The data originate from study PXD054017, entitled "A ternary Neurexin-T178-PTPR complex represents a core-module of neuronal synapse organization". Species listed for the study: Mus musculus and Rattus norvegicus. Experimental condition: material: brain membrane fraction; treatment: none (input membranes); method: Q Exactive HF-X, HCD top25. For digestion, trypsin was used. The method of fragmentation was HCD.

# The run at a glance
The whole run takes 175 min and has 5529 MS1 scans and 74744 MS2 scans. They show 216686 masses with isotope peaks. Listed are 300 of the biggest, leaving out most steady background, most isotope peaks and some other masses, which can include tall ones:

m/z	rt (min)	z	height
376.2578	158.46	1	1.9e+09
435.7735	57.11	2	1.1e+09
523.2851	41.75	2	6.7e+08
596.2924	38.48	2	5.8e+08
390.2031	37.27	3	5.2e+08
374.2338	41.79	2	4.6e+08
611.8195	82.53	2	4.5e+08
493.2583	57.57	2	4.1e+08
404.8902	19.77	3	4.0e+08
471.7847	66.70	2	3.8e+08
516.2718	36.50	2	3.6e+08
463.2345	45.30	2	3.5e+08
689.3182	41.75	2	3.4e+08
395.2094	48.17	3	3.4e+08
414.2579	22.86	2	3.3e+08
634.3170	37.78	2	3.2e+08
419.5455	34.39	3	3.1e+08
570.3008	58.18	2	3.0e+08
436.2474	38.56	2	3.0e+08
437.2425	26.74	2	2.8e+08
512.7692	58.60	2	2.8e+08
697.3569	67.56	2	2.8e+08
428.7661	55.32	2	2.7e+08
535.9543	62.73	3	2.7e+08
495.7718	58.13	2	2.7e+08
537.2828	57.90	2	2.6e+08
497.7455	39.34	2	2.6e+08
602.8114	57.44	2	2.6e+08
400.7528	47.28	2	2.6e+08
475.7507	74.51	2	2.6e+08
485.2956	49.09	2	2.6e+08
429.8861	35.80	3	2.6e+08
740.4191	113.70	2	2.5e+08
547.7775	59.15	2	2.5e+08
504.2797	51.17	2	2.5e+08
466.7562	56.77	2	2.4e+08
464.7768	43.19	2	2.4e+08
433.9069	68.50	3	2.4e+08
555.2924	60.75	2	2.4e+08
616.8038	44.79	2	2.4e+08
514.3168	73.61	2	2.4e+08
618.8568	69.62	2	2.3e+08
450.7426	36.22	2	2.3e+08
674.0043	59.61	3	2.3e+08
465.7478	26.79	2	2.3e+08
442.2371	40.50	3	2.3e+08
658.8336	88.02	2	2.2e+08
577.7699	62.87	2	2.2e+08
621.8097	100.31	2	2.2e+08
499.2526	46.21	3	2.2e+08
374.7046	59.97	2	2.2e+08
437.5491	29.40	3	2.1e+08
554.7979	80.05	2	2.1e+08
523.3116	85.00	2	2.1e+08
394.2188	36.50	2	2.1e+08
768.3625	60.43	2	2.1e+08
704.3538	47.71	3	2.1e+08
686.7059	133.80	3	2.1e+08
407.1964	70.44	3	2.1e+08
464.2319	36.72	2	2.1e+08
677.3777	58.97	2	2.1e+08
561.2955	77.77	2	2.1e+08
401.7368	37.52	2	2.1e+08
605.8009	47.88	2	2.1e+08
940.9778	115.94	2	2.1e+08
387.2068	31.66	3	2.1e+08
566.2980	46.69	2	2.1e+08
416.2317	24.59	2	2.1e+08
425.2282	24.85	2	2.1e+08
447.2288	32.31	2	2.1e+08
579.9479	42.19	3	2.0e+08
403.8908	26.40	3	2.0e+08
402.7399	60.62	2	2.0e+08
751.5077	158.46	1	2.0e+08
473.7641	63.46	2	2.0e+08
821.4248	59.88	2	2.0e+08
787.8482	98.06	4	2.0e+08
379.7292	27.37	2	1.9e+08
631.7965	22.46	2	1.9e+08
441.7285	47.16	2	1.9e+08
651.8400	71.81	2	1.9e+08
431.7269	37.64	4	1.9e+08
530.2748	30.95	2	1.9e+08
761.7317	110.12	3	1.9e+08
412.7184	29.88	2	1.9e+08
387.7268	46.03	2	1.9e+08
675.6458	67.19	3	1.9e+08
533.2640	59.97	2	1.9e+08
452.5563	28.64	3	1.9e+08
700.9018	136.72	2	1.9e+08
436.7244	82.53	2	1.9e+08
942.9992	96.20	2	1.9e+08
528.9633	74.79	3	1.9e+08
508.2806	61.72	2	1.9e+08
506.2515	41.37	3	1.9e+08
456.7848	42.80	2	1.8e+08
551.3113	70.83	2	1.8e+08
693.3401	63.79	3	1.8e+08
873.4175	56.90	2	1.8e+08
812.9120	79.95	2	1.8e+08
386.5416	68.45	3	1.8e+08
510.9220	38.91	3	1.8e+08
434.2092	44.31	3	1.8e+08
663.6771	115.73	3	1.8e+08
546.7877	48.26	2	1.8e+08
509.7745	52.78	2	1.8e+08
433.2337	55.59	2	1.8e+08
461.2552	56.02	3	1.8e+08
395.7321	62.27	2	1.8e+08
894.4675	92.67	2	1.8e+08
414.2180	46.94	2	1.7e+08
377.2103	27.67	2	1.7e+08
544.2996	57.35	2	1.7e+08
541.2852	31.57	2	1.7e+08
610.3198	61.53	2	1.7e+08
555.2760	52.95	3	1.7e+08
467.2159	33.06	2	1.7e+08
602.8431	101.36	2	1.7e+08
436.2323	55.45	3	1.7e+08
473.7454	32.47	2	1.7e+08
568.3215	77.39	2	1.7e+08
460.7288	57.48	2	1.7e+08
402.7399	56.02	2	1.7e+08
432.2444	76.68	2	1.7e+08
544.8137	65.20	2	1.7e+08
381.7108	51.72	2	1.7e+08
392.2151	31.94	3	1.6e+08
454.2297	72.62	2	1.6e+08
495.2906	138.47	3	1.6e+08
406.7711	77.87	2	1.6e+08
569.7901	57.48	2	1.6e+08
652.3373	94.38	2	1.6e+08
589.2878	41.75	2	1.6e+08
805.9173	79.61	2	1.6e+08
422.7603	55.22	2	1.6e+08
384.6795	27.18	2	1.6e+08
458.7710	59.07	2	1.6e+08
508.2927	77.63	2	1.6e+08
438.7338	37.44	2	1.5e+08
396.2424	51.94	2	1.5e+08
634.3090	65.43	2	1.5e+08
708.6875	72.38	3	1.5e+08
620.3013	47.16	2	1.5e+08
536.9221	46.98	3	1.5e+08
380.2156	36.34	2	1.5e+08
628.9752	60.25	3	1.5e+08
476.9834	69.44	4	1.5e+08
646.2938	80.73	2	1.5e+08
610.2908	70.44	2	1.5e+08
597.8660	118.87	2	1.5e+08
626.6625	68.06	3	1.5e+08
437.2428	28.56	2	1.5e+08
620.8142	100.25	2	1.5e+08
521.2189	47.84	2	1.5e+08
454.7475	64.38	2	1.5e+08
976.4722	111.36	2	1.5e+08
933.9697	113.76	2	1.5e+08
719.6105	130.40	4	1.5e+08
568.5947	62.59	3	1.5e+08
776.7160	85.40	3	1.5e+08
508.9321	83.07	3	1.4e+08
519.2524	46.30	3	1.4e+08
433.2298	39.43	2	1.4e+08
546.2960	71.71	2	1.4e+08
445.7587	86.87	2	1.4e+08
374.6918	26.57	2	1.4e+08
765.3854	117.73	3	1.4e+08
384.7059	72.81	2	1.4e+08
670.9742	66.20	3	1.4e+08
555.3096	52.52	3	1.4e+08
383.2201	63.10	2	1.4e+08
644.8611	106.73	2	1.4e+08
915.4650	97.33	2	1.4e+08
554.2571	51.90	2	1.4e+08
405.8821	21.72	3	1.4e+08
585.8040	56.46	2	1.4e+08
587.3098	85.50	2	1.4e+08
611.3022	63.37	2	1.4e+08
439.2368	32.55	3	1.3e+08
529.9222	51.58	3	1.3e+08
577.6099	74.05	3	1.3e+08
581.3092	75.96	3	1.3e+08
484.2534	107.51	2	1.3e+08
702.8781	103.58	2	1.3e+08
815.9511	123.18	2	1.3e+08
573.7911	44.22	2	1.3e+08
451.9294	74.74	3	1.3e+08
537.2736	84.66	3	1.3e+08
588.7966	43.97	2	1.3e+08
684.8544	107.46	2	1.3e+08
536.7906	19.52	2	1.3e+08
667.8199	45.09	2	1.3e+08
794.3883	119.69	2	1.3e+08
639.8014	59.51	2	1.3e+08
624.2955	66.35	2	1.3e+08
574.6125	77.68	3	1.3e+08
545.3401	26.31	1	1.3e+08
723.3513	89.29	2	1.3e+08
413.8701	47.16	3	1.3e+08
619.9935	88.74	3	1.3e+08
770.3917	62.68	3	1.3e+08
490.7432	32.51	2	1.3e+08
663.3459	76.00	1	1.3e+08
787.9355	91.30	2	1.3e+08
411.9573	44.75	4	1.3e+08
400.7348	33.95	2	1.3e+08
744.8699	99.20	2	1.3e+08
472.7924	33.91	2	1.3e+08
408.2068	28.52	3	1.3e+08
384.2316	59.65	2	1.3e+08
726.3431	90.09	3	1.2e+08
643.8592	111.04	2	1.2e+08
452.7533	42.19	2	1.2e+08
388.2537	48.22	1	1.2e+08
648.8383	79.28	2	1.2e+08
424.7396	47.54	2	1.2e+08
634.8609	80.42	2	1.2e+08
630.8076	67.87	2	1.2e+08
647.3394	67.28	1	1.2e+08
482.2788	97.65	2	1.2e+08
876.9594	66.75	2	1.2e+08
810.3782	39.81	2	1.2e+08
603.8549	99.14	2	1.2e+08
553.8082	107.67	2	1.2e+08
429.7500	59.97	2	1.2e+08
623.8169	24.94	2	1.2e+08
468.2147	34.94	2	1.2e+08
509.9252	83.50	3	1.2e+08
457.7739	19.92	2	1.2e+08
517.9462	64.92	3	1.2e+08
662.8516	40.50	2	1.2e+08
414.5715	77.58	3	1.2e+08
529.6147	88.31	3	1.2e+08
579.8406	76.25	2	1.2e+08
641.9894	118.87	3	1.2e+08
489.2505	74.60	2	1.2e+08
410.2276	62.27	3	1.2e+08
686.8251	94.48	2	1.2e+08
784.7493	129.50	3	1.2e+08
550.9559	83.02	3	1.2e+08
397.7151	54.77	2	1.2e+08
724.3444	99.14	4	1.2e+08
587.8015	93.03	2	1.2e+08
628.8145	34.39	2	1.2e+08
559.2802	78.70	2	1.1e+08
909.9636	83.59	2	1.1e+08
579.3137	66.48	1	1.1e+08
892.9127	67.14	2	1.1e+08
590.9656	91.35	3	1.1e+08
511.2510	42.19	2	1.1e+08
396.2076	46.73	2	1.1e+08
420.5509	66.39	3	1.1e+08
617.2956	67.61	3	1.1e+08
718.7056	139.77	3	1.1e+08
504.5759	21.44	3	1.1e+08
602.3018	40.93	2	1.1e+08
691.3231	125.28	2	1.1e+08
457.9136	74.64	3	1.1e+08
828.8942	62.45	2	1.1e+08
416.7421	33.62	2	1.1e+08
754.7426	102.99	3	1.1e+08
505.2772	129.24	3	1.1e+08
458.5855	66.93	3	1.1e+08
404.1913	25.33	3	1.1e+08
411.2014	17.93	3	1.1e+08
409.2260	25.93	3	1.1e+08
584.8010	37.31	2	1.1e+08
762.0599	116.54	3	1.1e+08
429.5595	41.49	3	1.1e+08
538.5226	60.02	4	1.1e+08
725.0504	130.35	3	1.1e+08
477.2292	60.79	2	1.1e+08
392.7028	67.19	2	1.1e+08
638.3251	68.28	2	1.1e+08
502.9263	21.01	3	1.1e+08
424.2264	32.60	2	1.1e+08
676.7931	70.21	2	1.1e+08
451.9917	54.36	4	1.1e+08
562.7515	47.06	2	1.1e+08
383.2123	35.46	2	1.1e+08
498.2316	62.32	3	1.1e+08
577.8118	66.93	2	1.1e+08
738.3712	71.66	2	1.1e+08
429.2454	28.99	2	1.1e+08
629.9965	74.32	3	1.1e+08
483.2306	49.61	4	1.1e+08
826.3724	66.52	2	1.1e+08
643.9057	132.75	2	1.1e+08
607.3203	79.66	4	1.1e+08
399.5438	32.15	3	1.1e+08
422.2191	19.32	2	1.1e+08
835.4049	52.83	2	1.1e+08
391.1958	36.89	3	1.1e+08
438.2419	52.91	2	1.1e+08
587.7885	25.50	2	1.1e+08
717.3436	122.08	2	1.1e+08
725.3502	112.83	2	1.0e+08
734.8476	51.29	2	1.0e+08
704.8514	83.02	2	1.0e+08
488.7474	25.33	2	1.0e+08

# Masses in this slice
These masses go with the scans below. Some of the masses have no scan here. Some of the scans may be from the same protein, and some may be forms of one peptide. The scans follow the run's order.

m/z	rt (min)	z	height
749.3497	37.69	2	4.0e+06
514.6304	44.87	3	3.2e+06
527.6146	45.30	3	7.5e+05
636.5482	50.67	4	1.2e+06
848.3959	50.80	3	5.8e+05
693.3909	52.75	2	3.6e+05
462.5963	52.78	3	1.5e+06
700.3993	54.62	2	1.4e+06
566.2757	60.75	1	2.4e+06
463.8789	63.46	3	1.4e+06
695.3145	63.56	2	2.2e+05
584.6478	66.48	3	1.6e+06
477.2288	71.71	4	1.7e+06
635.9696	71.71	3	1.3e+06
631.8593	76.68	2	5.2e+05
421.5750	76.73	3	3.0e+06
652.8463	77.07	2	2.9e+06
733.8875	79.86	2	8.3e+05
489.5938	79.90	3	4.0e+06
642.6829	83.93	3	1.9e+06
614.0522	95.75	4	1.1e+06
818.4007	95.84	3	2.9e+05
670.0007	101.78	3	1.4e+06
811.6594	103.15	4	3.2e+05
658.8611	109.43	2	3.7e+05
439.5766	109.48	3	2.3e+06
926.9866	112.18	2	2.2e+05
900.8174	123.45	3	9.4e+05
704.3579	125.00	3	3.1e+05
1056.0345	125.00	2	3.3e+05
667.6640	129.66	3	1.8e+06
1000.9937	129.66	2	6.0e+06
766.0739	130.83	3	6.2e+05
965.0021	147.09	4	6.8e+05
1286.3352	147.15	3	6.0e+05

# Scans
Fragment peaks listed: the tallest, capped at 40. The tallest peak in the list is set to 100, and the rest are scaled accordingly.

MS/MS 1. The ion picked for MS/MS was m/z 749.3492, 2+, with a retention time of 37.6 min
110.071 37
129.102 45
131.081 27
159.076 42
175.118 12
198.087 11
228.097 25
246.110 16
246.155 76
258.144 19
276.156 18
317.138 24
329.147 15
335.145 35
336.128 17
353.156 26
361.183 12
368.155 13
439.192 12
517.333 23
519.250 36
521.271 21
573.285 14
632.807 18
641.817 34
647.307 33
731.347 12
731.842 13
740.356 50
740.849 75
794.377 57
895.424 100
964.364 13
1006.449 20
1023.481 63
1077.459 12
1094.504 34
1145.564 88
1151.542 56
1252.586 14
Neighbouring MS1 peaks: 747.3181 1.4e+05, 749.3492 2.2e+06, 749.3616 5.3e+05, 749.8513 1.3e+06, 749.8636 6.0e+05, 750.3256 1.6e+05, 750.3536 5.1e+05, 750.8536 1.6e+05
Assigned peaks: 175.118 = y1 | 246.155 = y2 | 361.183 = y3 | 519.250 = y5 | 647.307 = y6 | 794.377 = y7 | 895.424 = y8 | 1023.481 = y9 | 1151.542 = y11 | 159.076 = b2 | 246.110 = b3 | 1006.449 = y9-NH3 | 228.097 = b3-H2O | 329.147 = b4-H2O | 131.081 = a2
Best match: SASTGAQTFQSADAR
How sure: 0.99
From: Sodium- and chloride-dependent glycine transporter 2 (Slc6a5, Q761V0)

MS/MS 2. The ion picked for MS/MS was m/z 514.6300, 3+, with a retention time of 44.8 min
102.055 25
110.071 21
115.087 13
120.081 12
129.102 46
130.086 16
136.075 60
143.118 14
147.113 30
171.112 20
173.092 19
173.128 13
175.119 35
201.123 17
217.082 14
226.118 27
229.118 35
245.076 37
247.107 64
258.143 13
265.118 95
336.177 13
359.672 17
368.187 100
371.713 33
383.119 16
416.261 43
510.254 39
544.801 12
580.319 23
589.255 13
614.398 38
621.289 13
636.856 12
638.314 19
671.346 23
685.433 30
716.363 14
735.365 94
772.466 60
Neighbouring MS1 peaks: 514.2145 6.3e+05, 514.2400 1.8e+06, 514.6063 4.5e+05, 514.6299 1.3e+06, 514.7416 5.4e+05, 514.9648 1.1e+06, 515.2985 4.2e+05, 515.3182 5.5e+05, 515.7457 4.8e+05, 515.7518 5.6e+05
Assigned peaks: 175.119 = y1 | 416.261 = y3 | 614.398 = y5 | 685.433 = y6 | 772.466 = y7 | 671.346 = b5 | 336.177 = b5 2+ | 102.055 = imm(E)
Best match: RKQEEVSAVVLQR
How sure: 0.99
From: Sodium channel protein type 8 subunit alpha (Scn8a, Q9WTU3)

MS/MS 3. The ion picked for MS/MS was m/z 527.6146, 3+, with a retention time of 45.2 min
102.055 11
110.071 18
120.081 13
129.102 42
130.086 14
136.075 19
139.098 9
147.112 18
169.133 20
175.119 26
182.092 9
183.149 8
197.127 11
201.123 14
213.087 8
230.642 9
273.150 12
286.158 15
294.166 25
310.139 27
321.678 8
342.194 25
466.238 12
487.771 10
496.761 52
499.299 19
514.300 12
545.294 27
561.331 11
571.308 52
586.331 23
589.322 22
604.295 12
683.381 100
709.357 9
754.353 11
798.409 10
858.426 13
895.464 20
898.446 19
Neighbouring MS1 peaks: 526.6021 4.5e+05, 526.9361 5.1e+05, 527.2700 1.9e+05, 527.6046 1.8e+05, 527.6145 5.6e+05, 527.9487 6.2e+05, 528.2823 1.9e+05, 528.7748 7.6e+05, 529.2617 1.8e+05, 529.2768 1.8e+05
Assigned peaks: 175.119 = y1 | 499.299 = y5 | 586.331 = y6 | 683.381 = y7 | 342.194 = y7 2+ | 798.409 = y8 | 895.464 = y9 | 496.761 = y10 2+ | 294.166 = b2 | 589.322 = b5 | 898.446 = b8 | 571.308 = b5-H2O | 286.158 = b5-H2O 2+ | 561.331 = a5 | 213.087 = internal-PD | 310.139 = internal-PPD | 110.071 = imm(H)
Best match: RHPPTPPDPSGGLPR
How sure: 0.99
From: Gamma-aminobutyric acid type B receptor subunit 1 (Gabbr1, Q9WV18)

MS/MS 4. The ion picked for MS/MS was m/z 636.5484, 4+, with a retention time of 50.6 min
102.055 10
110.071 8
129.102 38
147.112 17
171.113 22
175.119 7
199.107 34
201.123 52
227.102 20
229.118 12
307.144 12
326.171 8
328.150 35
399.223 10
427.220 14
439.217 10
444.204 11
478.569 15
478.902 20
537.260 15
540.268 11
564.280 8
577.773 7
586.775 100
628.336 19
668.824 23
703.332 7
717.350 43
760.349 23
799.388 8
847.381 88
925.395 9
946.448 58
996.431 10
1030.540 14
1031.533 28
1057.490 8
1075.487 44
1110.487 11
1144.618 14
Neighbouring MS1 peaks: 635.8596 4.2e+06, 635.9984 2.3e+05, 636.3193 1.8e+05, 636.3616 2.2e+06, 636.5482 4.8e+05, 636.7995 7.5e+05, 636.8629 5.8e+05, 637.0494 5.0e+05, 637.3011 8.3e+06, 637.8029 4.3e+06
Assigned peaks: 147.112 = y1 | 307.144 = y2 | 444.204 = y3 | 799.388 = y7 | 668.824 = y14 2+ | 717.350 = y15 2+ | 478.569 = y15 3+ | 540.268 = y17 3+ | 229.118 = b2 | 925.395 = b9 | 996.431 = b10 | 1110.487 = b11 | 129.102 = y1-H2O | 201.123 = a2 | 102.055 = imm(E) | 110.071 = imm(H) | 478.902 = y15 3+ iso1
Best match: DLSEGHSAQANPPSGPAGAGNALHC(+57.02)K
How sure: 0.90
From: Sodium- and chloride-dependent glycine transporter 2 (Slc6a5, Q761V0)
Probable co-eluting peptide: TPEVSGYTYEK (2+, m/z 637.30): 199.107 = b2 | 328.150 = b3 | 427.220 = b4 | 439.217 = y3 | 703.332 = y5 | 760.349 = y6 | 847.381 = y7 | 946.448 = y8 | 1075.487 = y9

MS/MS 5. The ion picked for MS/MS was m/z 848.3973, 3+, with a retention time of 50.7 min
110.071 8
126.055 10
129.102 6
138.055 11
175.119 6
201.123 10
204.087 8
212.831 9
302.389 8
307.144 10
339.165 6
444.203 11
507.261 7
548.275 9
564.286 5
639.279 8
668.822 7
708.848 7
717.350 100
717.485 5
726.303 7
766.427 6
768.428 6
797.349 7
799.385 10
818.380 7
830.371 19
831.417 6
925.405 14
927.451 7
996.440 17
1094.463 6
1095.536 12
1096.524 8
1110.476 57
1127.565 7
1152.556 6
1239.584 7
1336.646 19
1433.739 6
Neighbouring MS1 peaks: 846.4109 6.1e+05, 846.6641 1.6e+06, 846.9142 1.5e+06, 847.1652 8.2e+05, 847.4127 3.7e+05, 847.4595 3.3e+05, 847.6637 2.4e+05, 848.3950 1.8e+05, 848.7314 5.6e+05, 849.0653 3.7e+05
The same neutral mass as scan 4, at another charge and at about the same time. The peaks in common include scan 4's b9, b10, b11, y2, y3, y7, y14 2+ and y15 2+.
Assigned peaks: 307.144 = y2 | 444.203 = y3 | 799.385 = y7 | 927.451 = y9 | 1095.536 = y11 | 548.275 = y11 2+ | 1152.556 = y12 | 1239.584 = y13 | 1336.646 = y14 | 668.822 = y14 2+ | 717.350 = y15 2+ | 639.279 = b6 | 726.303 = b7 | 797.349 = b8 | 925.405 = b9 | 996.440 = b10 | 1110.476 = b11 | 129.102 = y1-H2O | 708.848 = y15-NH3 2+ | 201.123 = a2 | 339.165 = internal-PPSG | 507.261 = internal-PPSGPA | 110.071 = imm(H) | 1096.524 = y11 iso1
Best match: DLSEGHSAQANPPSGPAGAGNALHC(+57.02)K
How sure: 0.99
From: Sodium- and chloride-dependent glycine transporter 2 (Slc6a5, Q761V0)

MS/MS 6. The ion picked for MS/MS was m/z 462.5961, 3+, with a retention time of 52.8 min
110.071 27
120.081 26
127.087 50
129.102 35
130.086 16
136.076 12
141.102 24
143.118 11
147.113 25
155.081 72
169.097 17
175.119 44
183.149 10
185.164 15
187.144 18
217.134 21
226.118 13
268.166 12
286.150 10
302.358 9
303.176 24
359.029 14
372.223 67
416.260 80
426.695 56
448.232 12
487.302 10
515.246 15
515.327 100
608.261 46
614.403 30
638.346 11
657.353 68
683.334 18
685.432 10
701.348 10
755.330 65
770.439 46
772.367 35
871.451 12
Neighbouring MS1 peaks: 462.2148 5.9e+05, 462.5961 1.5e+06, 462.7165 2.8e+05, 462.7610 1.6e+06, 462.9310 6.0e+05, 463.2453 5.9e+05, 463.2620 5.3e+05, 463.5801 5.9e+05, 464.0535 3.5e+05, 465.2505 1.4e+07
Relative to scan 2, the neutral mass is about 156.10 Da lighter. The peaks in common include that scan's y1, y3, y5 and y6. Shifted by that mass: that scan's b5 to 515.246 (b4 here).
Assigned peaks: 175.119 = y1 | 303.176 = y2 | 416.260 = y3 | 515.327 = y4 | 614.403 = y5 | 685.432 = y6 | 515.246 = b4 | 701.348 = b6 | 772.367 = b7 | 871.451 = b8 | 286.150 = y2-NH3 | 120.081 = b2-H2O 2+ | 683.334 = b6-H2O
Best match: KQEEVSAVVLQR
How sure: 0.99
From: Sodium channel protein type 8 subunit alpha (Scn8a, Q9WTU3)
Probable co-eluting peptide: GPLGIDPQK (2+, m/z 462.76): 147.113 = y1 | 155.081 = b2 | 268.166 = b3 | 372.223 = y3 | 657.353 = y6 | 770.439 = y7

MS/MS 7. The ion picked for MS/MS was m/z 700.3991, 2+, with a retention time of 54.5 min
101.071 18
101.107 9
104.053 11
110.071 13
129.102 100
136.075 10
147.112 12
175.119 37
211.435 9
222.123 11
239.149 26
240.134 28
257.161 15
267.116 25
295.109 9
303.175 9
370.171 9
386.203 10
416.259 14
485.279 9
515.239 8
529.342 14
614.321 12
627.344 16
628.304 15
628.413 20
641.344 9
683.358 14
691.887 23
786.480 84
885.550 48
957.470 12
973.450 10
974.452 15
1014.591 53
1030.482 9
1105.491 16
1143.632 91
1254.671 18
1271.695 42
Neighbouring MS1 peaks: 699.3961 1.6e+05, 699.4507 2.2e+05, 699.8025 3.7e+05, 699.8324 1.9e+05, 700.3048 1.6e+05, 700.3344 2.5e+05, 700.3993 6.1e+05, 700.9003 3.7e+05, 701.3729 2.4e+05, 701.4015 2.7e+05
Assigned peaks: no ion series assigned
Best match: unassigned

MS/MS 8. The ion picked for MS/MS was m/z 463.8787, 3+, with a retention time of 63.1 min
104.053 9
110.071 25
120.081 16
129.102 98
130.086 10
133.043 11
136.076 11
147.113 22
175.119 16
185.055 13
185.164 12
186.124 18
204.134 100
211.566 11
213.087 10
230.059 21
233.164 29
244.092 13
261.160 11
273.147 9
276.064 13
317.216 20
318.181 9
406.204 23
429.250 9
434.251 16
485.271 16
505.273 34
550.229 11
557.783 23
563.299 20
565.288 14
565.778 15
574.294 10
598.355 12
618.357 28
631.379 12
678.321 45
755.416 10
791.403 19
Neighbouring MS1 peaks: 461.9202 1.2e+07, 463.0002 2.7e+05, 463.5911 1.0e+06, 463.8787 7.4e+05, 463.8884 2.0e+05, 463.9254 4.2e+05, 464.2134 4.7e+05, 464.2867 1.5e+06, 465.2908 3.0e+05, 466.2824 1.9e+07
Assigned peaks: 175.119 = y1 | 406.204 = y4 | 505.273 = y5 | 618.357 = y6 | 755.416 = y7 | 557.783 = y10 2+ | 276.064 = b2 | 133.043 = a1 | 110.071 = imm(H) | 120.081 = imm(F)
Best match: C(+57.02)DPDFHLVGSSR
How sure: 0.99
From: Gamma-aminobutyric acid type B receptor subunit 1 (Gabbr1, Q9WV18)
Probable co-eluting peptide: LKQDILDEMRK (3+, m/z 463.59): 147.113 = y1 | 434.251 = y3 | 485.271 = b4 | 563.299 = y4 | 598.355 = b5 | 678.321 = y5 | 791.403 = y6

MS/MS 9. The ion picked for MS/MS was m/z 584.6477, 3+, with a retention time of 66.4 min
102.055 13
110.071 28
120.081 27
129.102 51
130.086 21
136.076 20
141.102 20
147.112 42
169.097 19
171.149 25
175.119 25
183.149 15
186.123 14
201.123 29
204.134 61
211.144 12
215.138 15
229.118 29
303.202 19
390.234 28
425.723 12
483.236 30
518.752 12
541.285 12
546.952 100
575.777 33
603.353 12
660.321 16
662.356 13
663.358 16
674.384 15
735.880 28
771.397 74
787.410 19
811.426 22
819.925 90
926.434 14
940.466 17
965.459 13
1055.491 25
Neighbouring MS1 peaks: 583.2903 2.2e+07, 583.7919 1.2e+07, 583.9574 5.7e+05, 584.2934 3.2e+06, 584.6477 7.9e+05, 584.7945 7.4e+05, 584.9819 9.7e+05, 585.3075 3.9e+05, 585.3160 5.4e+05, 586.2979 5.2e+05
Assigned peaks: 147.112 = y1 | 204.134 = y2 | 303.202 = y3 | 390.234 = y4 | 674.384 = y7 | 735.880 = y14 2+ | 771.397 = y15 2+ | 819.925 = y16 2+ | 546.952 = y16 3+ | 211.144 = b2 | 129.102 = y1-H2O | 130.086 = y1-NH3 | 186.123 = y2-H2O | 183.149 = a2 | 141.102 = internal-PA-CO | 169.097 = internal-PA | 102.055 = imm(E)
Best match: IPALRGPEEDANVSVGK
How sure: 0.99
From: Sodium- and chloride-dependent glycine transporter 2 (Slc6a5, Q761V0)

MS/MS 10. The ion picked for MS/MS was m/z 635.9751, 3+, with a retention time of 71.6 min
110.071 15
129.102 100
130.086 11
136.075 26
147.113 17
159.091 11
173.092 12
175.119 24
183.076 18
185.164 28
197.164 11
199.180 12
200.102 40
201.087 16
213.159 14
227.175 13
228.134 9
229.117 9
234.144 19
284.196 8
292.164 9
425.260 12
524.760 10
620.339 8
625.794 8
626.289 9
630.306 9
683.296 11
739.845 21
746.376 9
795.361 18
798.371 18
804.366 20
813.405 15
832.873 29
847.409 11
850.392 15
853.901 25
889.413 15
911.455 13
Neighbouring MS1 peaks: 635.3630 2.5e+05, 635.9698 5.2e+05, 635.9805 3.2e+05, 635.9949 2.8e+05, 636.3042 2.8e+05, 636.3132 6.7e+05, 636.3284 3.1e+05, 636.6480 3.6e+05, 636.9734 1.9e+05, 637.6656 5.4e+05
Assigned peaks: 147.113 = y1 | 234.144 = y2 | 620.339 = y5 | 850.392 = y7 | 804.366 = y13 2+ | 832.873 = y14 2+ | 889.413 = y15 2+ | 129.102 = y1-H2O | 130.086 = y1-NH3 | 795.361 = y13-H2O 2+ | 630.306 = precursor-NH3 3+ | 136.075 = imm(Y) | 159.091 = imm(W)
Best match: KIGYYDSTKDDLSWSK
How sure: 0.90
Close rivals: AQVQLDSDHLEEDIHR as its M+1 isotope 0.05
From: Gamma-aminobutyric acid type B receptor subunit 1 (Gabbr1, Q9WV18)

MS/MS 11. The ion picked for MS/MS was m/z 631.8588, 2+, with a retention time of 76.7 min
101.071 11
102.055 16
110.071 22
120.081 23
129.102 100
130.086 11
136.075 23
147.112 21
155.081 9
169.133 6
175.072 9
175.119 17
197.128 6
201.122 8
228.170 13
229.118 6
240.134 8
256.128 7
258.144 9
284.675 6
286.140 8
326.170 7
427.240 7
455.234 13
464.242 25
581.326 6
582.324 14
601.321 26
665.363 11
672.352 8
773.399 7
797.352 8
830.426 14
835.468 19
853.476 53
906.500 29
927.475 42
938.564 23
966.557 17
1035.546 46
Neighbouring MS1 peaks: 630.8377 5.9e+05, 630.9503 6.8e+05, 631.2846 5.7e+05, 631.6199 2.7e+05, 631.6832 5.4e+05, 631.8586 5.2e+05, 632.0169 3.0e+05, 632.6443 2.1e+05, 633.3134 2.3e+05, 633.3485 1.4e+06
Assigned peaks: 175.119 = y1 | 665.363 = y5 | 835.468 = y7 | 906.500 = y8 | 1035.546 = y9 | 582.324 = y10 2+ | 228.170 = b2 | 581.326 = b6-NH3 | 102.055 = imm(E) | 120.081 = imm(F)
Best match: VKEAGIEITFR
How sure: 0.99
From: Gamma-aminobutyric acid type B receptor subunit 1 (Gabbr1, Q9WV18)

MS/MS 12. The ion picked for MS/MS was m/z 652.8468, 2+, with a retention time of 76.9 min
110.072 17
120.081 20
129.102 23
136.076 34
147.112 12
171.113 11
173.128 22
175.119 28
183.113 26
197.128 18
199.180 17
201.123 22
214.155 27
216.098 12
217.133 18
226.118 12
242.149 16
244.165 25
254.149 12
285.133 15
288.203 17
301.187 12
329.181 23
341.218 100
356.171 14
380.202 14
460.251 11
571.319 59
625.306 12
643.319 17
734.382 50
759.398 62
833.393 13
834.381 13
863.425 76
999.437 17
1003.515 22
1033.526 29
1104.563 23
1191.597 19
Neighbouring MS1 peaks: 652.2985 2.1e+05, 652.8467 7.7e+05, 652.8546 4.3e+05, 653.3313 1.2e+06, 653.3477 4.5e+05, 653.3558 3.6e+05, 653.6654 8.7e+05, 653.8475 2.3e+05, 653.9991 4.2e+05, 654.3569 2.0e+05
Assigned peaks: 175.119 = y1 | 288.203 = y2 | 863.425 = y7 | 1033.526 = y9 | 1104.563 = y10 | 1191.597 = y11 | 201.123 = b2 | 329.181 = b4 | 183.113 = b2-H2O | 254.149 = b3-H2O | 173.128 = a2 | 244.165 = a3 | 301.187 = a4 | 171.113 = internal-GI | 216.098 = internal-SAG | 242.149 = internal-AGI | 136.076 = imm(Y)
Best match: ISAGIEYPGEIR
How sure: 0.99
From: Sodium- and chloride-dependent glycine transporter 2 (Slc6a5, Q761V0)
Probable co-eluting peptide: FHALSSPQSPFPTTPTSR (3+, m/z 653.33): 285.133 = b2 | 356.171 = b3 | 460.251 = y4 | 643.319 = b6 | 759.398 = y7 | 1003.515 = y9

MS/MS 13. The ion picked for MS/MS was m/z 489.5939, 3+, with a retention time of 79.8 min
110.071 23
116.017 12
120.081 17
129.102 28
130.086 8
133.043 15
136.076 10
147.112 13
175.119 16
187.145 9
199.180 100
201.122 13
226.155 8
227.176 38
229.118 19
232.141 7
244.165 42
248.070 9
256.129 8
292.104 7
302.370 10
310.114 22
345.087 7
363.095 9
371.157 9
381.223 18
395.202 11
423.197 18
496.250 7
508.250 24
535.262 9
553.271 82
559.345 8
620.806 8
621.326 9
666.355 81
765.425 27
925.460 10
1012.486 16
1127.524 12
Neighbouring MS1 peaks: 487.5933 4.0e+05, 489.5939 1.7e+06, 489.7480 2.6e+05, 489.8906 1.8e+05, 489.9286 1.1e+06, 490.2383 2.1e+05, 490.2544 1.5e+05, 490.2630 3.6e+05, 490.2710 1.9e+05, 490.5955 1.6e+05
Assigned peaks: 147.112 = y1 | 244.165 = y2 | 381.223 = y3 | 496.250 = y4 | 553.271 = y5 | 666.355 = y6 | 765.425 = y7 | 925.460 = y8 | 1012.486 = y9 | 1127.524 = y10 | 620.806 = y11 2+ | 227.176 = b2 | 129.102 = y1-H2O | 130.086 = y1-NH3 | 226.155 = y2-H2O | 535.262 = y5-H2O | 199.180 = a2 | 201.122 = internal-LD-CO | 229.118 = internal-LD | 248.070 = internal-SC(+57.02) | 310.114 = internal-GDH | 345.087 = internal-DSC(+57.02)-H2O | 363.095 = internal-DSC(+57.02) | 423.197 = internal-IGDH | 110.071 = imm(H) | 133.043 = imm(C(cam))
Best match: LLLDSC(+57.02)VIGDHPK
How sure: 0.99
From: Sodium- and chloride-dependent glycine transporter 2 (Slc6a5, Q761V0)

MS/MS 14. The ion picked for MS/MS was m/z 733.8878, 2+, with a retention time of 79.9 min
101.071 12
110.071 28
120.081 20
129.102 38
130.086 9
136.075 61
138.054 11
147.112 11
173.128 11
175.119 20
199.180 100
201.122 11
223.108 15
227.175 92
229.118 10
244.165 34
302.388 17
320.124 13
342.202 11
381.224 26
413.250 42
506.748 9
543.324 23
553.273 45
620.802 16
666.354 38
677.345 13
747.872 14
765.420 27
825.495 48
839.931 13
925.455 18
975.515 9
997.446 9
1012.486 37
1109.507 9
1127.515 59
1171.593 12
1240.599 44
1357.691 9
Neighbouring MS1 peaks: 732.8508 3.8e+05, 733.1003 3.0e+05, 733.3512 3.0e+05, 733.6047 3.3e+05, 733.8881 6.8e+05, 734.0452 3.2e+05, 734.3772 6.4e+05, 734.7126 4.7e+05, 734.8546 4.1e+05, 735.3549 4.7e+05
The same neutral mass as scan 13, in a different charge state and at about the same time. The peaks in common include that scan's y3, y5, y6, y7, y8, y9, y10 and y11 2+.
Assigned peaks: 147.112 = y1 | 244.165 = y2 | 381.224 = y3 | 553.273 = y5 | 666.354 = y6 | 765.420 = y7 | 925.455 = y8 | 1012.486 = y9 | 506.748 = y9 2+ | 1127.515 = y10 | 1240.599 = y11 | 620.802 = y11 2+ | 677.345 = y12 2+ | 227.175 = b2 | 129.102 = y1-H2O | 130.086 = y1-NH3 | 1109.507 = y10-H2O | 199.180 = a2 | 201.122 = internal-LD-CO | 229.118 = internal-LD | 342.202 = internal-LLD | 110.071 = imm(H)
Best match: LLLDSC(+57.02)VIGDHPK
How sure: 0.99
From: Sodium- and chloride-dependent glycine transporter 2 (Slc6a5, Q761V0)
Probable co-eluting peptide: YSSAIAIHWSSGDPGKGPITR (3+, m/z 734.04): 175.119 = y1 | 543.324 = y5 | 825.495 = y8 | 1171.593 = y12 | 1357.691 = y13

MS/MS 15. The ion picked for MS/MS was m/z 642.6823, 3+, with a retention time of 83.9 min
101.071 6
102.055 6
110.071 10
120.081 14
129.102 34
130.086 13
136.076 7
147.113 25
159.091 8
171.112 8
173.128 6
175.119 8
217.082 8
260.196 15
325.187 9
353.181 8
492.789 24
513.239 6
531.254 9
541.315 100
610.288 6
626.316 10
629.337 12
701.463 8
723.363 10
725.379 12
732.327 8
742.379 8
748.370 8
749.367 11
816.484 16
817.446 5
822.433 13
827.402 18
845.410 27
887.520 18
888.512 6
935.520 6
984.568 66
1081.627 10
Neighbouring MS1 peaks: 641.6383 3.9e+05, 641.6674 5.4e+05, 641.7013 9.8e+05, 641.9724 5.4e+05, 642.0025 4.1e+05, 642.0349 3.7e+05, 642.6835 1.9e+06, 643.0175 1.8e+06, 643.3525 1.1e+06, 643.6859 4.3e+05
Assigned peaks: 147.113 = y1 | 260.196 = y2 | 701.463 = y6 | 816.484 = y7 | 887.520 = y8 | 984.568 = y9 | 492.789 = y9 2+ | 1081.627 = y10 | 541.315 = y10 2+ | 217.082 = b2 | 531.254 = b4 | 845.410 = b8 | 129.102 = y1-H2O | 130.086 = y1-NH3 | 513.239 = b4-H2O | 827.402 = b8-H2O | 171.112 = internal-IG | 353.181 = internal-SPPA | 610.288 = internal-PPADQT | 626.316 = internal-PADQTL | 101.071 = imm(Q) | 159.091 = imm(W) | 888.512 = y8 iso1
Best match: TDKWIGGSPPADQTLVIK
How sure: 0.99
From: Gamma-aminobutyric acid type B receptor subunit 1 (Gabbr1, Q9WV18)

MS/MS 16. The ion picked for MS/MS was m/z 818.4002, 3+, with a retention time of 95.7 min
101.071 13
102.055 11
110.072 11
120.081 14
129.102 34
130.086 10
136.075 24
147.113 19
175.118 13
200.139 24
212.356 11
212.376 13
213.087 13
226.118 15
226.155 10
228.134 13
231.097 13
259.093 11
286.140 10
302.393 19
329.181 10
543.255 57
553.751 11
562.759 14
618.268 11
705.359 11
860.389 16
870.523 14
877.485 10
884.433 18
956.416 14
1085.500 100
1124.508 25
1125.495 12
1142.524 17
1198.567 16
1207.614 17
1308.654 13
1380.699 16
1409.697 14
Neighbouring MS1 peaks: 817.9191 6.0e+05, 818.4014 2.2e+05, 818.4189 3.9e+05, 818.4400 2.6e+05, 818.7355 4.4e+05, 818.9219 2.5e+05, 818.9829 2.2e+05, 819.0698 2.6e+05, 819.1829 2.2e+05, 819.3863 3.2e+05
Assigned peaks: 147.113 = y1 | 618.268 = y5 | 860.389 = y7 | 1085.500 = y9 | 543.255 = y9 2+ | 1198.567 = y10 | 259.093 = b2 | 956.416 = b8 | 1142.524 = b10 | 129.102 = y1-H2O | 130.086 = y1-NH3 | 1380.699 = y12-H2O | 1124.508 = b10-H2O | 1125.495 = b10-NH3 | 562.759 = b10-H2O 2+ | 102.055 = a1 | 231.097 = a2 | 226.118 = internal-PQ | 226.155 = internal-PK | 101.071 = imm(Q) | 110.072 = imm(H)
Best match: EEPKEDIDVSILPQLEHC(+57.02)SSK
How sure: 0.90
From: Gamma-aminobutyric acid type B receptor subunit 1 (Gabbr1, Q9WV18)

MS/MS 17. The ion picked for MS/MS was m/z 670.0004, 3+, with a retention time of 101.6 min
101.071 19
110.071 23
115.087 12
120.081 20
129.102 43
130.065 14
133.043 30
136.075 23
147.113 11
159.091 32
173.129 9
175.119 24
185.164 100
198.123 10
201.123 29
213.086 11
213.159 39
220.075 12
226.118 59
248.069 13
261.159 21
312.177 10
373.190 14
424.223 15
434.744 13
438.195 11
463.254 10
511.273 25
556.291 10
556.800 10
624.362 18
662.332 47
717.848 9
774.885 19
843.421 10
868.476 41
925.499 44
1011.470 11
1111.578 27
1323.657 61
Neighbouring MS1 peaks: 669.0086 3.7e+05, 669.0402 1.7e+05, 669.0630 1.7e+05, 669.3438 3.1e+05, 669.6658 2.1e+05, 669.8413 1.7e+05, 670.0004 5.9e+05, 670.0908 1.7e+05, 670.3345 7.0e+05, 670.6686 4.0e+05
Assigned peaks: 175.119 = y1 | 312.177 = y2 | 511.273 = y4 | 624.362 = y5 | 868.476 = y7 | 434.744 = y7 2+ | 925.499 = y8 | 463.254 = y8 2+ | 1111.578 = y9 | 556.291 = y9 2+ | 1323.657 = y11 | 662.332 = y11 2+ | 774.885 = y13 2+ | 213.159 = b2 | 373.190 = b3 | 717.848 = y12-NH3 2+ | 185.164 = a2 | 198.123 = internal-PQ-CO | 213.086 = internal-PD | 220.075 = internal-C(+57.02)S-CO | 226.118 = internal-PQ | 248.069 = internal-C(+57.02)S | 261.159 = internal-FL | 438.195 = internal-PQPD | 101.071 = imm(Q) | 110.071 = imm(H) | 120.081 = imm(F) | 133.043 = imm(C(cam)) | 159.091 = imm(W) | 556.800 = y9 2+ iso1
Best match: LVC(+57.02)SPQPDWGPFLAQHR
How sure: 0.99
From: Sodium- and chloride-dependent glycine transporter 2 (Slc6a5, Q761V0)

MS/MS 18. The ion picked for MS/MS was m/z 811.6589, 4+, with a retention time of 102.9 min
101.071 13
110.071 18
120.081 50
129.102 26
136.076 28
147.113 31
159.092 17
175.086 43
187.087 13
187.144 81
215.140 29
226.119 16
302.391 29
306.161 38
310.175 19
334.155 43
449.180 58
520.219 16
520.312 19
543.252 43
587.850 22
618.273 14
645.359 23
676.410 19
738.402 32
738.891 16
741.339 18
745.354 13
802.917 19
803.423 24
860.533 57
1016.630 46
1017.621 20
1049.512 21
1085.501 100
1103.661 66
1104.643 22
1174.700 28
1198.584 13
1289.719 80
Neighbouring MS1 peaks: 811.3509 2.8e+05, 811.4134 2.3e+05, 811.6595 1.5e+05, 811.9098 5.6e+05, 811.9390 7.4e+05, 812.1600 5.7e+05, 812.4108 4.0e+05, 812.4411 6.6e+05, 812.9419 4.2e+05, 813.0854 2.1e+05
Compared with scan 16, the neutral mass is about 790.43 Da heavier. Shared peaks include that scan's y1, y9, y9 2+ and y10. Moved by the same mass: that scan's b2 to 1049.512 (b9 here).
Assigned peaks: 147.113 = y1 | 1085.501 = y9 | 543.252 = y9 2+ | 1198.584 = y10 | 215.140 = b2 | 1049.512 = b9 | 129.102 = y1-H2O | 187.144 = a2 | 101.071 = imm(Q) | 110.071 = imm(H) | 120.081 = imm(F)
Best match: TIETFAKEEPKEDIDVSILPQLEHC(+57.02)SSK
How sure: 0.60
From: Gamma-aminobutyric acid type B receptor subunit 1 (Gabbr1, Q9WV18), if the peptide is right
Probable co-eluting peptide: FWDASGVALRPLYK (2+, m/z 811.94): 310.175 = y2 | 334.155 = b2 | 449.180 = b3 | 520.219 = b4 | 520.312 = y4 | 676.410 = y5 | 860.533 = y7 | 1016.630 = y9 | 1103.661 = y10 | 1174.700 = y11 | 1289.719 = y12

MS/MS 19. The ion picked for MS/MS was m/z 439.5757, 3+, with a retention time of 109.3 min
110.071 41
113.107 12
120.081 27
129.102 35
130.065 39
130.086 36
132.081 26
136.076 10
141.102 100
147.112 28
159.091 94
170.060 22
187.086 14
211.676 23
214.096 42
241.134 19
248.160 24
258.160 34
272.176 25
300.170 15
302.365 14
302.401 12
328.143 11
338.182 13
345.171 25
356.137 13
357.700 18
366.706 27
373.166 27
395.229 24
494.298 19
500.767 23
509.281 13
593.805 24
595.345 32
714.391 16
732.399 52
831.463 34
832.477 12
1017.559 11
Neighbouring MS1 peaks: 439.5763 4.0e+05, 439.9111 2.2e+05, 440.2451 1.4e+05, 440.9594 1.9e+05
Assigned peaks: 147.112 = y1 | 248.160 = y2 | 395.229 = y3 | 494.298 = y4 | 595.345 = y5 | 732.399 = y6 | 366.706 = y6 2+ | 831.463 = y7 | 1017.559 = y8 | 509.281 = y8 2+ | 300.170 = b2 | 129.102 = y1-H2O | 130.086 = y1-NH3 | 714.391 = y6-H2O | 357.700 = y6-H2O 2+ | 500.767 = y8-NH3 2+ | 593.805 = y9-NH3 2+ | 272.176 = a2 | 338.182 = internal-VHT | 345.171 = internal-WW-CO | 373.166 = internal-WW | 110.071 = imm(H) | 120.081 = imm(F) | 159.091 = imm(W) | 832.477 = y7 iso1
Best match: IWWVHTVFTK
How sure: 0.99
From: Gamma-aminobutyric acid type B receptor subunit 1 (Gabbr1, Q9WV18)

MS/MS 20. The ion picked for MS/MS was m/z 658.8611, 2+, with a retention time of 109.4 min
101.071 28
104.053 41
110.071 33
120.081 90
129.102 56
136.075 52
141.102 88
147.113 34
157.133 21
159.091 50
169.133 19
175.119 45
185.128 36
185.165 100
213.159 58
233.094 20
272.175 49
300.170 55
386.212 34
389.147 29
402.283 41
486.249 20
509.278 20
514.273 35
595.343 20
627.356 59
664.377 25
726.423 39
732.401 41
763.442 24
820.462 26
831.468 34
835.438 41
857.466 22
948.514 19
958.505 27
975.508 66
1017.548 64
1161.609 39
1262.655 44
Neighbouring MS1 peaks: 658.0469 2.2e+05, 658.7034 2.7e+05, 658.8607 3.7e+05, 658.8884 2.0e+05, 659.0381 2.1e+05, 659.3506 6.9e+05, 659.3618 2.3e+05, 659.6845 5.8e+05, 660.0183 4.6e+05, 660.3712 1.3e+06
Same neutral mass as scan 19, in a different charge state and at about the same time. Shared peaks include that scan's b2, y1, y5, y6, y7, y8 and y8 2+.
Assigned peaks: 147.113 = y1 | 595.343 = y5 | 732.401 = y6 | 831.468 = y7 | 1017.548 = y8 | 509.278 = y8 2+ | 300.170 = b2 | 486.249 = b3 | 129.102 = y1-H2O | 272.175 = a2 | 110.071 = imm(H) | 120.081 = imm(F) | 159.091 = imm(W)
Best match: IWWVHTVFTK
How sure: 0.99
From: Gamma-aminobutyric acid type B receptor subunit 1 (Gabbr1, Q9WV18)

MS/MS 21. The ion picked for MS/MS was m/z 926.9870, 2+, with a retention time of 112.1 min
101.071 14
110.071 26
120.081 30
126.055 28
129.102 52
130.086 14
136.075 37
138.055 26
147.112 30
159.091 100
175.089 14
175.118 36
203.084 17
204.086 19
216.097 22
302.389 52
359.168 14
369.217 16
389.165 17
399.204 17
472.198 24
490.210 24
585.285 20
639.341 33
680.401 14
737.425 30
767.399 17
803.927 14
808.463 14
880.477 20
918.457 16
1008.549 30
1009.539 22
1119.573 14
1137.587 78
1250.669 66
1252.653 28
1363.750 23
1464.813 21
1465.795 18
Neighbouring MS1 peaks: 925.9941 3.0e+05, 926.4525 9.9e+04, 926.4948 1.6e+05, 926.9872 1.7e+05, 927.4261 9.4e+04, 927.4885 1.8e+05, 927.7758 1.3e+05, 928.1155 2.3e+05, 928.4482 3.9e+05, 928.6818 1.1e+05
Assigned peaks: 147.112 = y1 | 639.341 = y6 | 767.399 = y7 | 880.477 = y8 | 1008.549 = y9 | 1137.587 = y10 | 1250.669 = y11 | 1363.750 = y12 | 1464.813 = y13 | 203.084 = b2 | 389.165 = b3 | 490.210 = b4 | 129.102 = y1-H2O | 130.086 = y1-NH3 | 1119.573 = y10-H2O | 472.198 = b4-H2O | 585.285 = b5-H2O | 175.089 = a2 | 918.457 = precursor-NH3 2+ | 359.168 = internal-AWT | 101.071 = imm(Q) | 136.075 = imm(Y) | 159.091 = imm(W) | 1009.539 = y9 iso1 | 1465.795 = y13 iso1
Best match: MAWTLIEQLQGGSYKK
How sure: 0.99
From: Gamma-aminobutyric acid type B receptor subunit 1 (Gabbr1, Q9WV18)

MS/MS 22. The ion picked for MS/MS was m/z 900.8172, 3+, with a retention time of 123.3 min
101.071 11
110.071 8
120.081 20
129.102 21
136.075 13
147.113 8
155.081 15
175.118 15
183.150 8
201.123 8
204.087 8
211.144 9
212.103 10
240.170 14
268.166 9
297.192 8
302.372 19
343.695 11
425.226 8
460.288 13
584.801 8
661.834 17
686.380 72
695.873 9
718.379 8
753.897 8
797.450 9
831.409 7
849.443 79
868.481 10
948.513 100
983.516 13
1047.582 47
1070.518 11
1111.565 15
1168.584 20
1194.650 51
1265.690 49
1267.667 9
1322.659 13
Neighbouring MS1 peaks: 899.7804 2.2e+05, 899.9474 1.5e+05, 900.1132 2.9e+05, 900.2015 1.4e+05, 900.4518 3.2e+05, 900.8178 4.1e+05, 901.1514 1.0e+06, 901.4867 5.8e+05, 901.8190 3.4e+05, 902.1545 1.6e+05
Assigned peaks: 175.118 = y1 | 460.288 = y4 | 686.380 = y6 | 343.695 = y6 2+ | 849.443 = y7 | 425.226 = y7 2+ | 948.513 = y8 | 1047.582 = y9 | 1194.650 = y10 | 797.450 = b7 | 868.481 = b8 | 983.516 = b9 | 1111.565 = b10 | 1168.584 = b11 | 584.801 = b11 2+ | 1322.659 = b13 | 661.834 = b13 2+ | 718.379 = b14 2+ | 753.897 = b15 2+ | 211.144 = b2-NH3 | 155.081 = internal-GP | 212.103 = internal-GPG | 268.166 = internal-PGI | 101.071 = imm(Q) | 120.081 = imm(F) | 136.075 = imm(Y)
Best match: KVNIENVADQGPGIAFVVYPEALTR
How sure: 0.99
From: Sodium- and chloride-dependent glycine transporter 2 (Slc6a5, Q761V0)

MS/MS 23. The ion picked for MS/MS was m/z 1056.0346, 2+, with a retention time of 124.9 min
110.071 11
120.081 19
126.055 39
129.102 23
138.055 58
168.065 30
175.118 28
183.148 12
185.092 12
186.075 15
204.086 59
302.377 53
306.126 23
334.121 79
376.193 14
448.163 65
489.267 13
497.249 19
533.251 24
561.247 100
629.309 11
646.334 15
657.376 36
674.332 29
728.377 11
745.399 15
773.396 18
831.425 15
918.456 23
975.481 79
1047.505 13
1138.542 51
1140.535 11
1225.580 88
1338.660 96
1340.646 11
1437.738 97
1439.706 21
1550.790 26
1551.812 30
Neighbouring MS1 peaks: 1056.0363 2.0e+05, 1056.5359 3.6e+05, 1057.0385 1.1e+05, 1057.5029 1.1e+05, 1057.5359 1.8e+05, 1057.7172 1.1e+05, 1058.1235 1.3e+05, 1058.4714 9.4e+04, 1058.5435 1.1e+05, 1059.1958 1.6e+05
Assigned peaks: 175.118 = y1 | 376.193 = y3 | 489.267 = y4 | 657.376 = y6 | 831.425 = y8 | 918.456 = y9 | 975.481 = y10 | 1138.542 = y11 | 1225.580 = y12 | 1338.660 = y13 | 1437.738 = y14 | 1550.790 = y15 | 334.121 = b2 | 448.163 = b3 | 561.247 = b4 | 674.332 = b5 | 773.396 = b6 | 497.249 = b4-CH4SO | 306.126 = a2 | 533.251 = a4 | 646.334 = a5 | 745.399 = a6 | 1047.505 = precursor-NH3 2+ | 185.092 = internal-SP | 1551.812 = y15 iso1
Best match: M(+15.99)WNLIVLSYGSSSPALSNR
How sure: 0.99
From: Gamma-aminobutyric acid type B receptor subunit 1 (Gabbr1, Q9WV18)

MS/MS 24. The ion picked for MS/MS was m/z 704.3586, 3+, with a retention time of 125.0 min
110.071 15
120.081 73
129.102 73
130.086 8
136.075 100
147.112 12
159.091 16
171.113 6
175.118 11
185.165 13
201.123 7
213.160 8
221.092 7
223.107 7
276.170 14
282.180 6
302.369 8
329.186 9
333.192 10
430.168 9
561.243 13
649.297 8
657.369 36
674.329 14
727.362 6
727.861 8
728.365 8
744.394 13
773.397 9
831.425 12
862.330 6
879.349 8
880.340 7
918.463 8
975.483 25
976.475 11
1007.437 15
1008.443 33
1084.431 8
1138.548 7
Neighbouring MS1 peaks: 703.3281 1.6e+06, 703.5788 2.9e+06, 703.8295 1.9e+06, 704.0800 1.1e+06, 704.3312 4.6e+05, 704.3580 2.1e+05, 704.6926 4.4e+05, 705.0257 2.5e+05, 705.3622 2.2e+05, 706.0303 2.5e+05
The same neutral mass as scan 23, in a different charge state and at about the same time. Shared peaks include that scan's b5, b6, y1, y6, y8, y9, y10 and y11.
Assigned peaks: 175.118 = y1 | 657.369 = y6 | 329.186 = y6 2+ | 744.394 = y7 | 831.425 = y8 | 918.463 = y9 | 975.483 = y10 | 1138.548 = y11 | 561.243 = b4 | 674.329 = b5 | 773.397 = b6 | 727.362 = y7-NH3 | 185.165 = internal-IV-CO | 201.123 = internal-LS | 213.160 = internal-IV | 221.092 = internal-YG | 282.180 = internal-PAL | 136.075 = imm(Y) | 159.091 = imm(W) | 976.475 = y10 iso1
Best match: M(+15.99)WNLIVLSYGSSSPALSNR
How sure: 0.99
From: Gamma-aminobutyric acid type B receptor subunit 1 (Gabbr1, Q9WV18)

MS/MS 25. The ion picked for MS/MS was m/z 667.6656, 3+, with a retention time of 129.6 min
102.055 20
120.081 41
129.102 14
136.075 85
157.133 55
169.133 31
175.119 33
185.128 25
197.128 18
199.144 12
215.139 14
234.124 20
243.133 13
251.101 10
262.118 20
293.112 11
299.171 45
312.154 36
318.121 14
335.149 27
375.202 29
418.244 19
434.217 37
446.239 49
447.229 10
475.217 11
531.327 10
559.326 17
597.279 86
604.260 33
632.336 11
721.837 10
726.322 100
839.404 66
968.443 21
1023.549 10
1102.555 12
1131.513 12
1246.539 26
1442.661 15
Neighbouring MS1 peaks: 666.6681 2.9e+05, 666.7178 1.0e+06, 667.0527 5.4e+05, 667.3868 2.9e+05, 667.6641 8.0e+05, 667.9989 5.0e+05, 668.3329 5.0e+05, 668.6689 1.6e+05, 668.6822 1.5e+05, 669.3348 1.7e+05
Assigned peaks: 175.119 = y1 | 335.149 = y2 | 434.217 = y3 | 597.279 = y4 | 726.322 = y5 | 839.404 = y6 | 968.443 = y7 | 1131.513 = y8 | 1246.539 = y9 | 1442.661 = y11 | 721.837 = y11 2+ | 185.128 = b2 | 299.171 = b3 | 446.239 = b4 | 559.326 = b5 | 318.121 = y2-NH3 | 157.133 = a2 | 418.244 = a4 | 531.327 = a5 | 169.133 = internal-PV-CO | 197.128 = internal-PV | 215.139 = internal-EI-CO | 234.124 = internal-NF-CO | 243.133 = internal-EI | 262.118 = internal-NF | 293.112 = internal-YE | 312.154 = internal-PVD | 375.202 = internal-INF | 475.217 = internal-PVDY | 604.260 = internal-PVDYE | 102.055 = imm(E) | 120.081 = imm(F) | 136.075 = imm(Y)
Best match: AINFLPVDYEIEYVC(+57.02)R
How sure: 0.99
From: Gamma-aminobutyric acid type B receptor subunit 1 (Gabbr1, Q9WV18)

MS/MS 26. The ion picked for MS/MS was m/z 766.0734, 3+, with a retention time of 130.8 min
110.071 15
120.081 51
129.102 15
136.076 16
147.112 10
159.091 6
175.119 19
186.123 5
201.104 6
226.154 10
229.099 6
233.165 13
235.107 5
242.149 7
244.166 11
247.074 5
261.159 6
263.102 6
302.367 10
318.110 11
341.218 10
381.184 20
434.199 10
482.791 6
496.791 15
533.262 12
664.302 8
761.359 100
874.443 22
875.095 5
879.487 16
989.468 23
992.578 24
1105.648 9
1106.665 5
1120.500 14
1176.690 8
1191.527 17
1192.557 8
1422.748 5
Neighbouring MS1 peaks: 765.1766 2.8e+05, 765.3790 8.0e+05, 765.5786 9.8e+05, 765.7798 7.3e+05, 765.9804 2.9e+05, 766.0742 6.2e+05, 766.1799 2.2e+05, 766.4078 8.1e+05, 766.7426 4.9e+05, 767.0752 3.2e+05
Assigned peaks: 175.119 = y1 | 434.199 = y4 | 533.262 = y5 | 664.302 = y6 | 761.359 = y7 | 381.184 = y7 2+ | 874.443 = y8 | 989.468 = y9 | 1120.500 = y10 | 1191.527 = y11 | 879.487 = b8 | 992.578 = b9 | 496.791 = b9 2+ | 1105.648 = b10 | 1176.690 = b11 | 1422.748 = b13 | 201.104 = internal-PM-CO | 226.154 = internal-PK | 229.099 = internal-PM | 247.074 = internal-MD | 318.110 = internal-AMD | 1106.665 = b10 iso1
Best match: VPKPNTIELIAMDLPMVSGDR
How sure: 0.99
From: Sodium channel protein type 8 subunit alpha (Scn8a, Q9WTU3)

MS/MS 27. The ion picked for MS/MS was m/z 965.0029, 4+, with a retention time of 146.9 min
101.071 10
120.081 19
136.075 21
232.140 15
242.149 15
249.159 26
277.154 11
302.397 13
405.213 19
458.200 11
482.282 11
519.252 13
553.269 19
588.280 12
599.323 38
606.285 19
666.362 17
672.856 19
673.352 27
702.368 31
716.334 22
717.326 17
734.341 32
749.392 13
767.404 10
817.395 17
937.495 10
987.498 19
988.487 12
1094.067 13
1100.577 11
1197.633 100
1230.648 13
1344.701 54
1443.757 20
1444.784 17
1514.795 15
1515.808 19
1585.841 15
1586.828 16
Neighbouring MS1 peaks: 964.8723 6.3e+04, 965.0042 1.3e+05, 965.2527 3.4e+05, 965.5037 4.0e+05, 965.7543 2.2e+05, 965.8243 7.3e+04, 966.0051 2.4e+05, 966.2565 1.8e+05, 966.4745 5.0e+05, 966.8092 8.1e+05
Assigned peaks: 232.140 = y2 | 482.282 = y4 | 702.368 = y6 | 817.395 = y7 | 987.498 = y9 | 1100.577 = y10 | 1197.633 = y11 | 599.323 = y11 2+ | 1344.701 = y12 | 672.856 = y12 2+ | 1443.757 = y13 | 1514.795 = y14 | 1585.841 = y15 | 1094.067 = y21 2+ | 277.154 = b2 | 405.213 = b3 | 519.252 = b4 | 606.285 = b5 | 734.341 = b6 | 749.392 = y14-NH3 2+ | 588.280 = b5-H2O | 716.334 = b6-H2O | 717.326 = b6-NH3 | 249.159 = a2 | 242.149 = internal-IQ | 458.200 = internal-QNSQ | 553.269 = internal-PNLNN | 666.362 = internal-PNLNNL | 101.071 = imm(Q) | 120.081 = imm(F) | 136.075 = imm(Y) | 673.352 = y12 2+ iso1 | 988.487 = y9 iso1 | 1444.784 = y13 iso1 | 1515.808 = y14 iso1 | 1586.828 = y15 iso1
Best match: YIQNSQPNLNNLTAVGC(+57.02)SLALAAVFPLGLDGYHIGR
How sure: 0.90
From: Gamma-aminobutyric acid type B receptor subunit 1 (Gabbr1, Q9WV18)

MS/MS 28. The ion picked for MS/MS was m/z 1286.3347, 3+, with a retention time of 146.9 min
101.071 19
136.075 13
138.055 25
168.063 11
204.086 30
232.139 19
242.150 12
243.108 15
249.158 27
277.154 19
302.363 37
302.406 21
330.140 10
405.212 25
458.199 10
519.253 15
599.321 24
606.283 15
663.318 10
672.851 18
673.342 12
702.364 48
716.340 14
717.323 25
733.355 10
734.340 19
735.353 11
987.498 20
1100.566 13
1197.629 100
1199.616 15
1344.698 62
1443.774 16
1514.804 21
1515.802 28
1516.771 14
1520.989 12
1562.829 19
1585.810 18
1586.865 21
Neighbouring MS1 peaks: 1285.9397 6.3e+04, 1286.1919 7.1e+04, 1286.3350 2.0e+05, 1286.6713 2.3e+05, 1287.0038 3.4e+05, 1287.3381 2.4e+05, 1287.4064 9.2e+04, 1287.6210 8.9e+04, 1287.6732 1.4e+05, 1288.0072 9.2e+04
The same neutral mass as scan 27, in a different charge state and at about the same time. Shared peaks include scan 27's y9, y10, y11, y11 2+, y12, y12 2+, y13 and y14.
Assigned peaks: 232.139 = y2 | 702.364 = y6 | 987.498 = y9 | 1100.566 = y10 | 1197.629 = y11 | 599.321 = y11 2+ | 1344.698 = y12 | 672.851 = y12 2+ | 1443.774 = y13 | 1514.804 = y14 | 277.154 = b2 | 405.212 = b3 | 519.253 = b4 | 606.283 = b5 | 734.340 = b6 | 716.340 = b6-H2O | 717.323 = b6-NH3 | 249.158 = a2 | 242.150 = internal-IQ | 243.108 = internal-QN | 330.140 = internal-QNS | 458.199 = internal-QNSQ | 101.071 = imm(Q) | 136.075 = imm(Y) | 673.342 = y12 2+ iso1 | 735.353 = b6 iso1 | 1515.802 = y14 iso1
Best match: YIQNSQPNLNNLTAVGC(+57.02)SLALAAVFPLGLDGYHIGR
How sure: 0.90
From: Gamma-aminobutyric acid type B receptor subunit 1 (Gabbr1, Q9WV18)

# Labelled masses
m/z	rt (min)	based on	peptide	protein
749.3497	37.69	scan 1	SASTGAQTFQSADAR	Slc6a5
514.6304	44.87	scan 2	RKQEEVSAVVLQR	Scn8a
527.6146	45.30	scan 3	RHPPTPPDPSGGLPR	Gabbr1
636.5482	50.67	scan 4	DLSEGHSAQANPPSGPAGAGNALHC(+57.02)K	Slc6a5
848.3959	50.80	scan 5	DLSEGHSAQANPPSGPAGAGNALHC(+57.02)K	Slc6a5
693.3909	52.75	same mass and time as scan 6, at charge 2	KQEEVSAVVLQR	Scn8a
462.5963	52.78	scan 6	KQEEVSAVVLQR	Scn8a
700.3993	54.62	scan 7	no label	-
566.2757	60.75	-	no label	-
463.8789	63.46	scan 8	C(+57.02)DPDFHLVGSSR	Gabbr1
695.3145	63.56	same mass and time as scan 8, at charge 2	C(+57.02)DPDFHLVGSSR	Gabbr1
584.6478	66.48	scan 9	IPALRGPEEDANVSVGK	Slc6a5
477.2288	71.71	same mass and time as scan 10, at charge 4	KIGYYDSTKDDLSWSK	Gabbr1
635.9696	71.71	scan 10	KIGYYDSTKDDLSWSK	Gabbr1
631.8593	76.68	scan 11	VKEAGIEITFR	Gabbr1
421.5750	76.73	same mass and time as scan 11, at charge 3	VKEAGIEITFR	Gabbr1
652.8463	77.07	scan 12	ISAGIEYPGEIR	Slc6a5
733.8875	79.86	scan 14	LLLDSC(+57.02)VIGDHPK	Slc6a5
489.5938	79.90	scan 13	LLLDSC(+57.02)VIGDHPK	Slc6a5
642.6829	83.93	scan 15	TDKWIGGSPPADQTLVIK	Gabbr1
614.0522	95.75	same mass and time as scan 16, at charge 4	EEPKEDIDVSILPQLEHC(+57.02)SSK	Gabbr1
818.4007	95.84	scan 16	EEPKEDIDVSILPQLEHC(+57.02)SSK	Gabbr1
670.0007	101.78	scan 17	LVC(+57.02)SPQPDWGPFLAQHR	Slc6a5
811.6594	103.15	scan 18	TIETFAKEEPKEDIDVSILPQLEHC(+57.02)SSK (uncertain)	Gabbr1, if the peptide is right
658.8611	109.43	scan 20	IWWVHTVFTK	Gabbr1
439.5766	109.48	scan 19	IWWVHTVFTK	Gabbr1
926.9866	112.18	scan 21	MAWTLIEQLQGGSYKK	Gabbr1
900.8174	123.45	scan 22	KVNIENVADQGPGIAFVVYPEALTR	Slc6a5
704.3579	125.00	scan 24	M(+15.99)WNLIVLSYGSSSPALSNR	Gabbr1
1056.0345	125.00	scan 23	M(+15.99)WNLIVLSYGSSSPALSNR	Gabbr1
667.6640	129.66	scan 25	AINFLPVDYEIEYVC(+57.02)R	Gabbr1
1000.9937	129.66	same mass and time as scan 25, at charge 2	AINFLPVDYEIEYVC(+57.02)R	Gabbr1
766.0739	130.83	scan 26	VPKPNTIELIAMDLPMVSGDR	Scn8a
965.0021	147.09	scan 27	YIQNSQPNLNNLTAVGC(+57.02)SLALAAVFPLGLDGYHIGR	Gabbr1
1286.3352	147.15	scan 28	YIQNSQPNLNNLTAVGC(+57.02)SLALAAVFPLGLDGYHIGR	Gabbr1

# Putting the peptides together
- Scans 1, 4, 5, 9, 12, 13, 14, 17 and 22: 7 peptides of Sodium- and chloride-dependent glycine transporter 2 (Slc6a5, Q761V0). These scans cover residues 56-70, 98-140, 328-340, 384-395, 534-558 and 752-768 of its 799 residues.
- Scans 2, 6 and 26: 3 peptides of Sodium channel protein type 8 subunit alpha (Scn8a, Q9WTU3). These scans cover residues 1819-1839 and 1890-1902 of its 1978 residues.
- Scans 3, 8, 10, 11, 15, 16, 19, 20, 21, 23, 24, 25, 27 and 28: 11 peptides of Gamma-aminobutyric acid type B receptor subunit 1 (Gabbr1, Q9WV18). These scans cover residues 52-67, 130-141, 258-276, 329-339, 533-581, 620-655, 684-693, 743-763 and 925-939 of its 960 residues. Scan 18 may belong here too.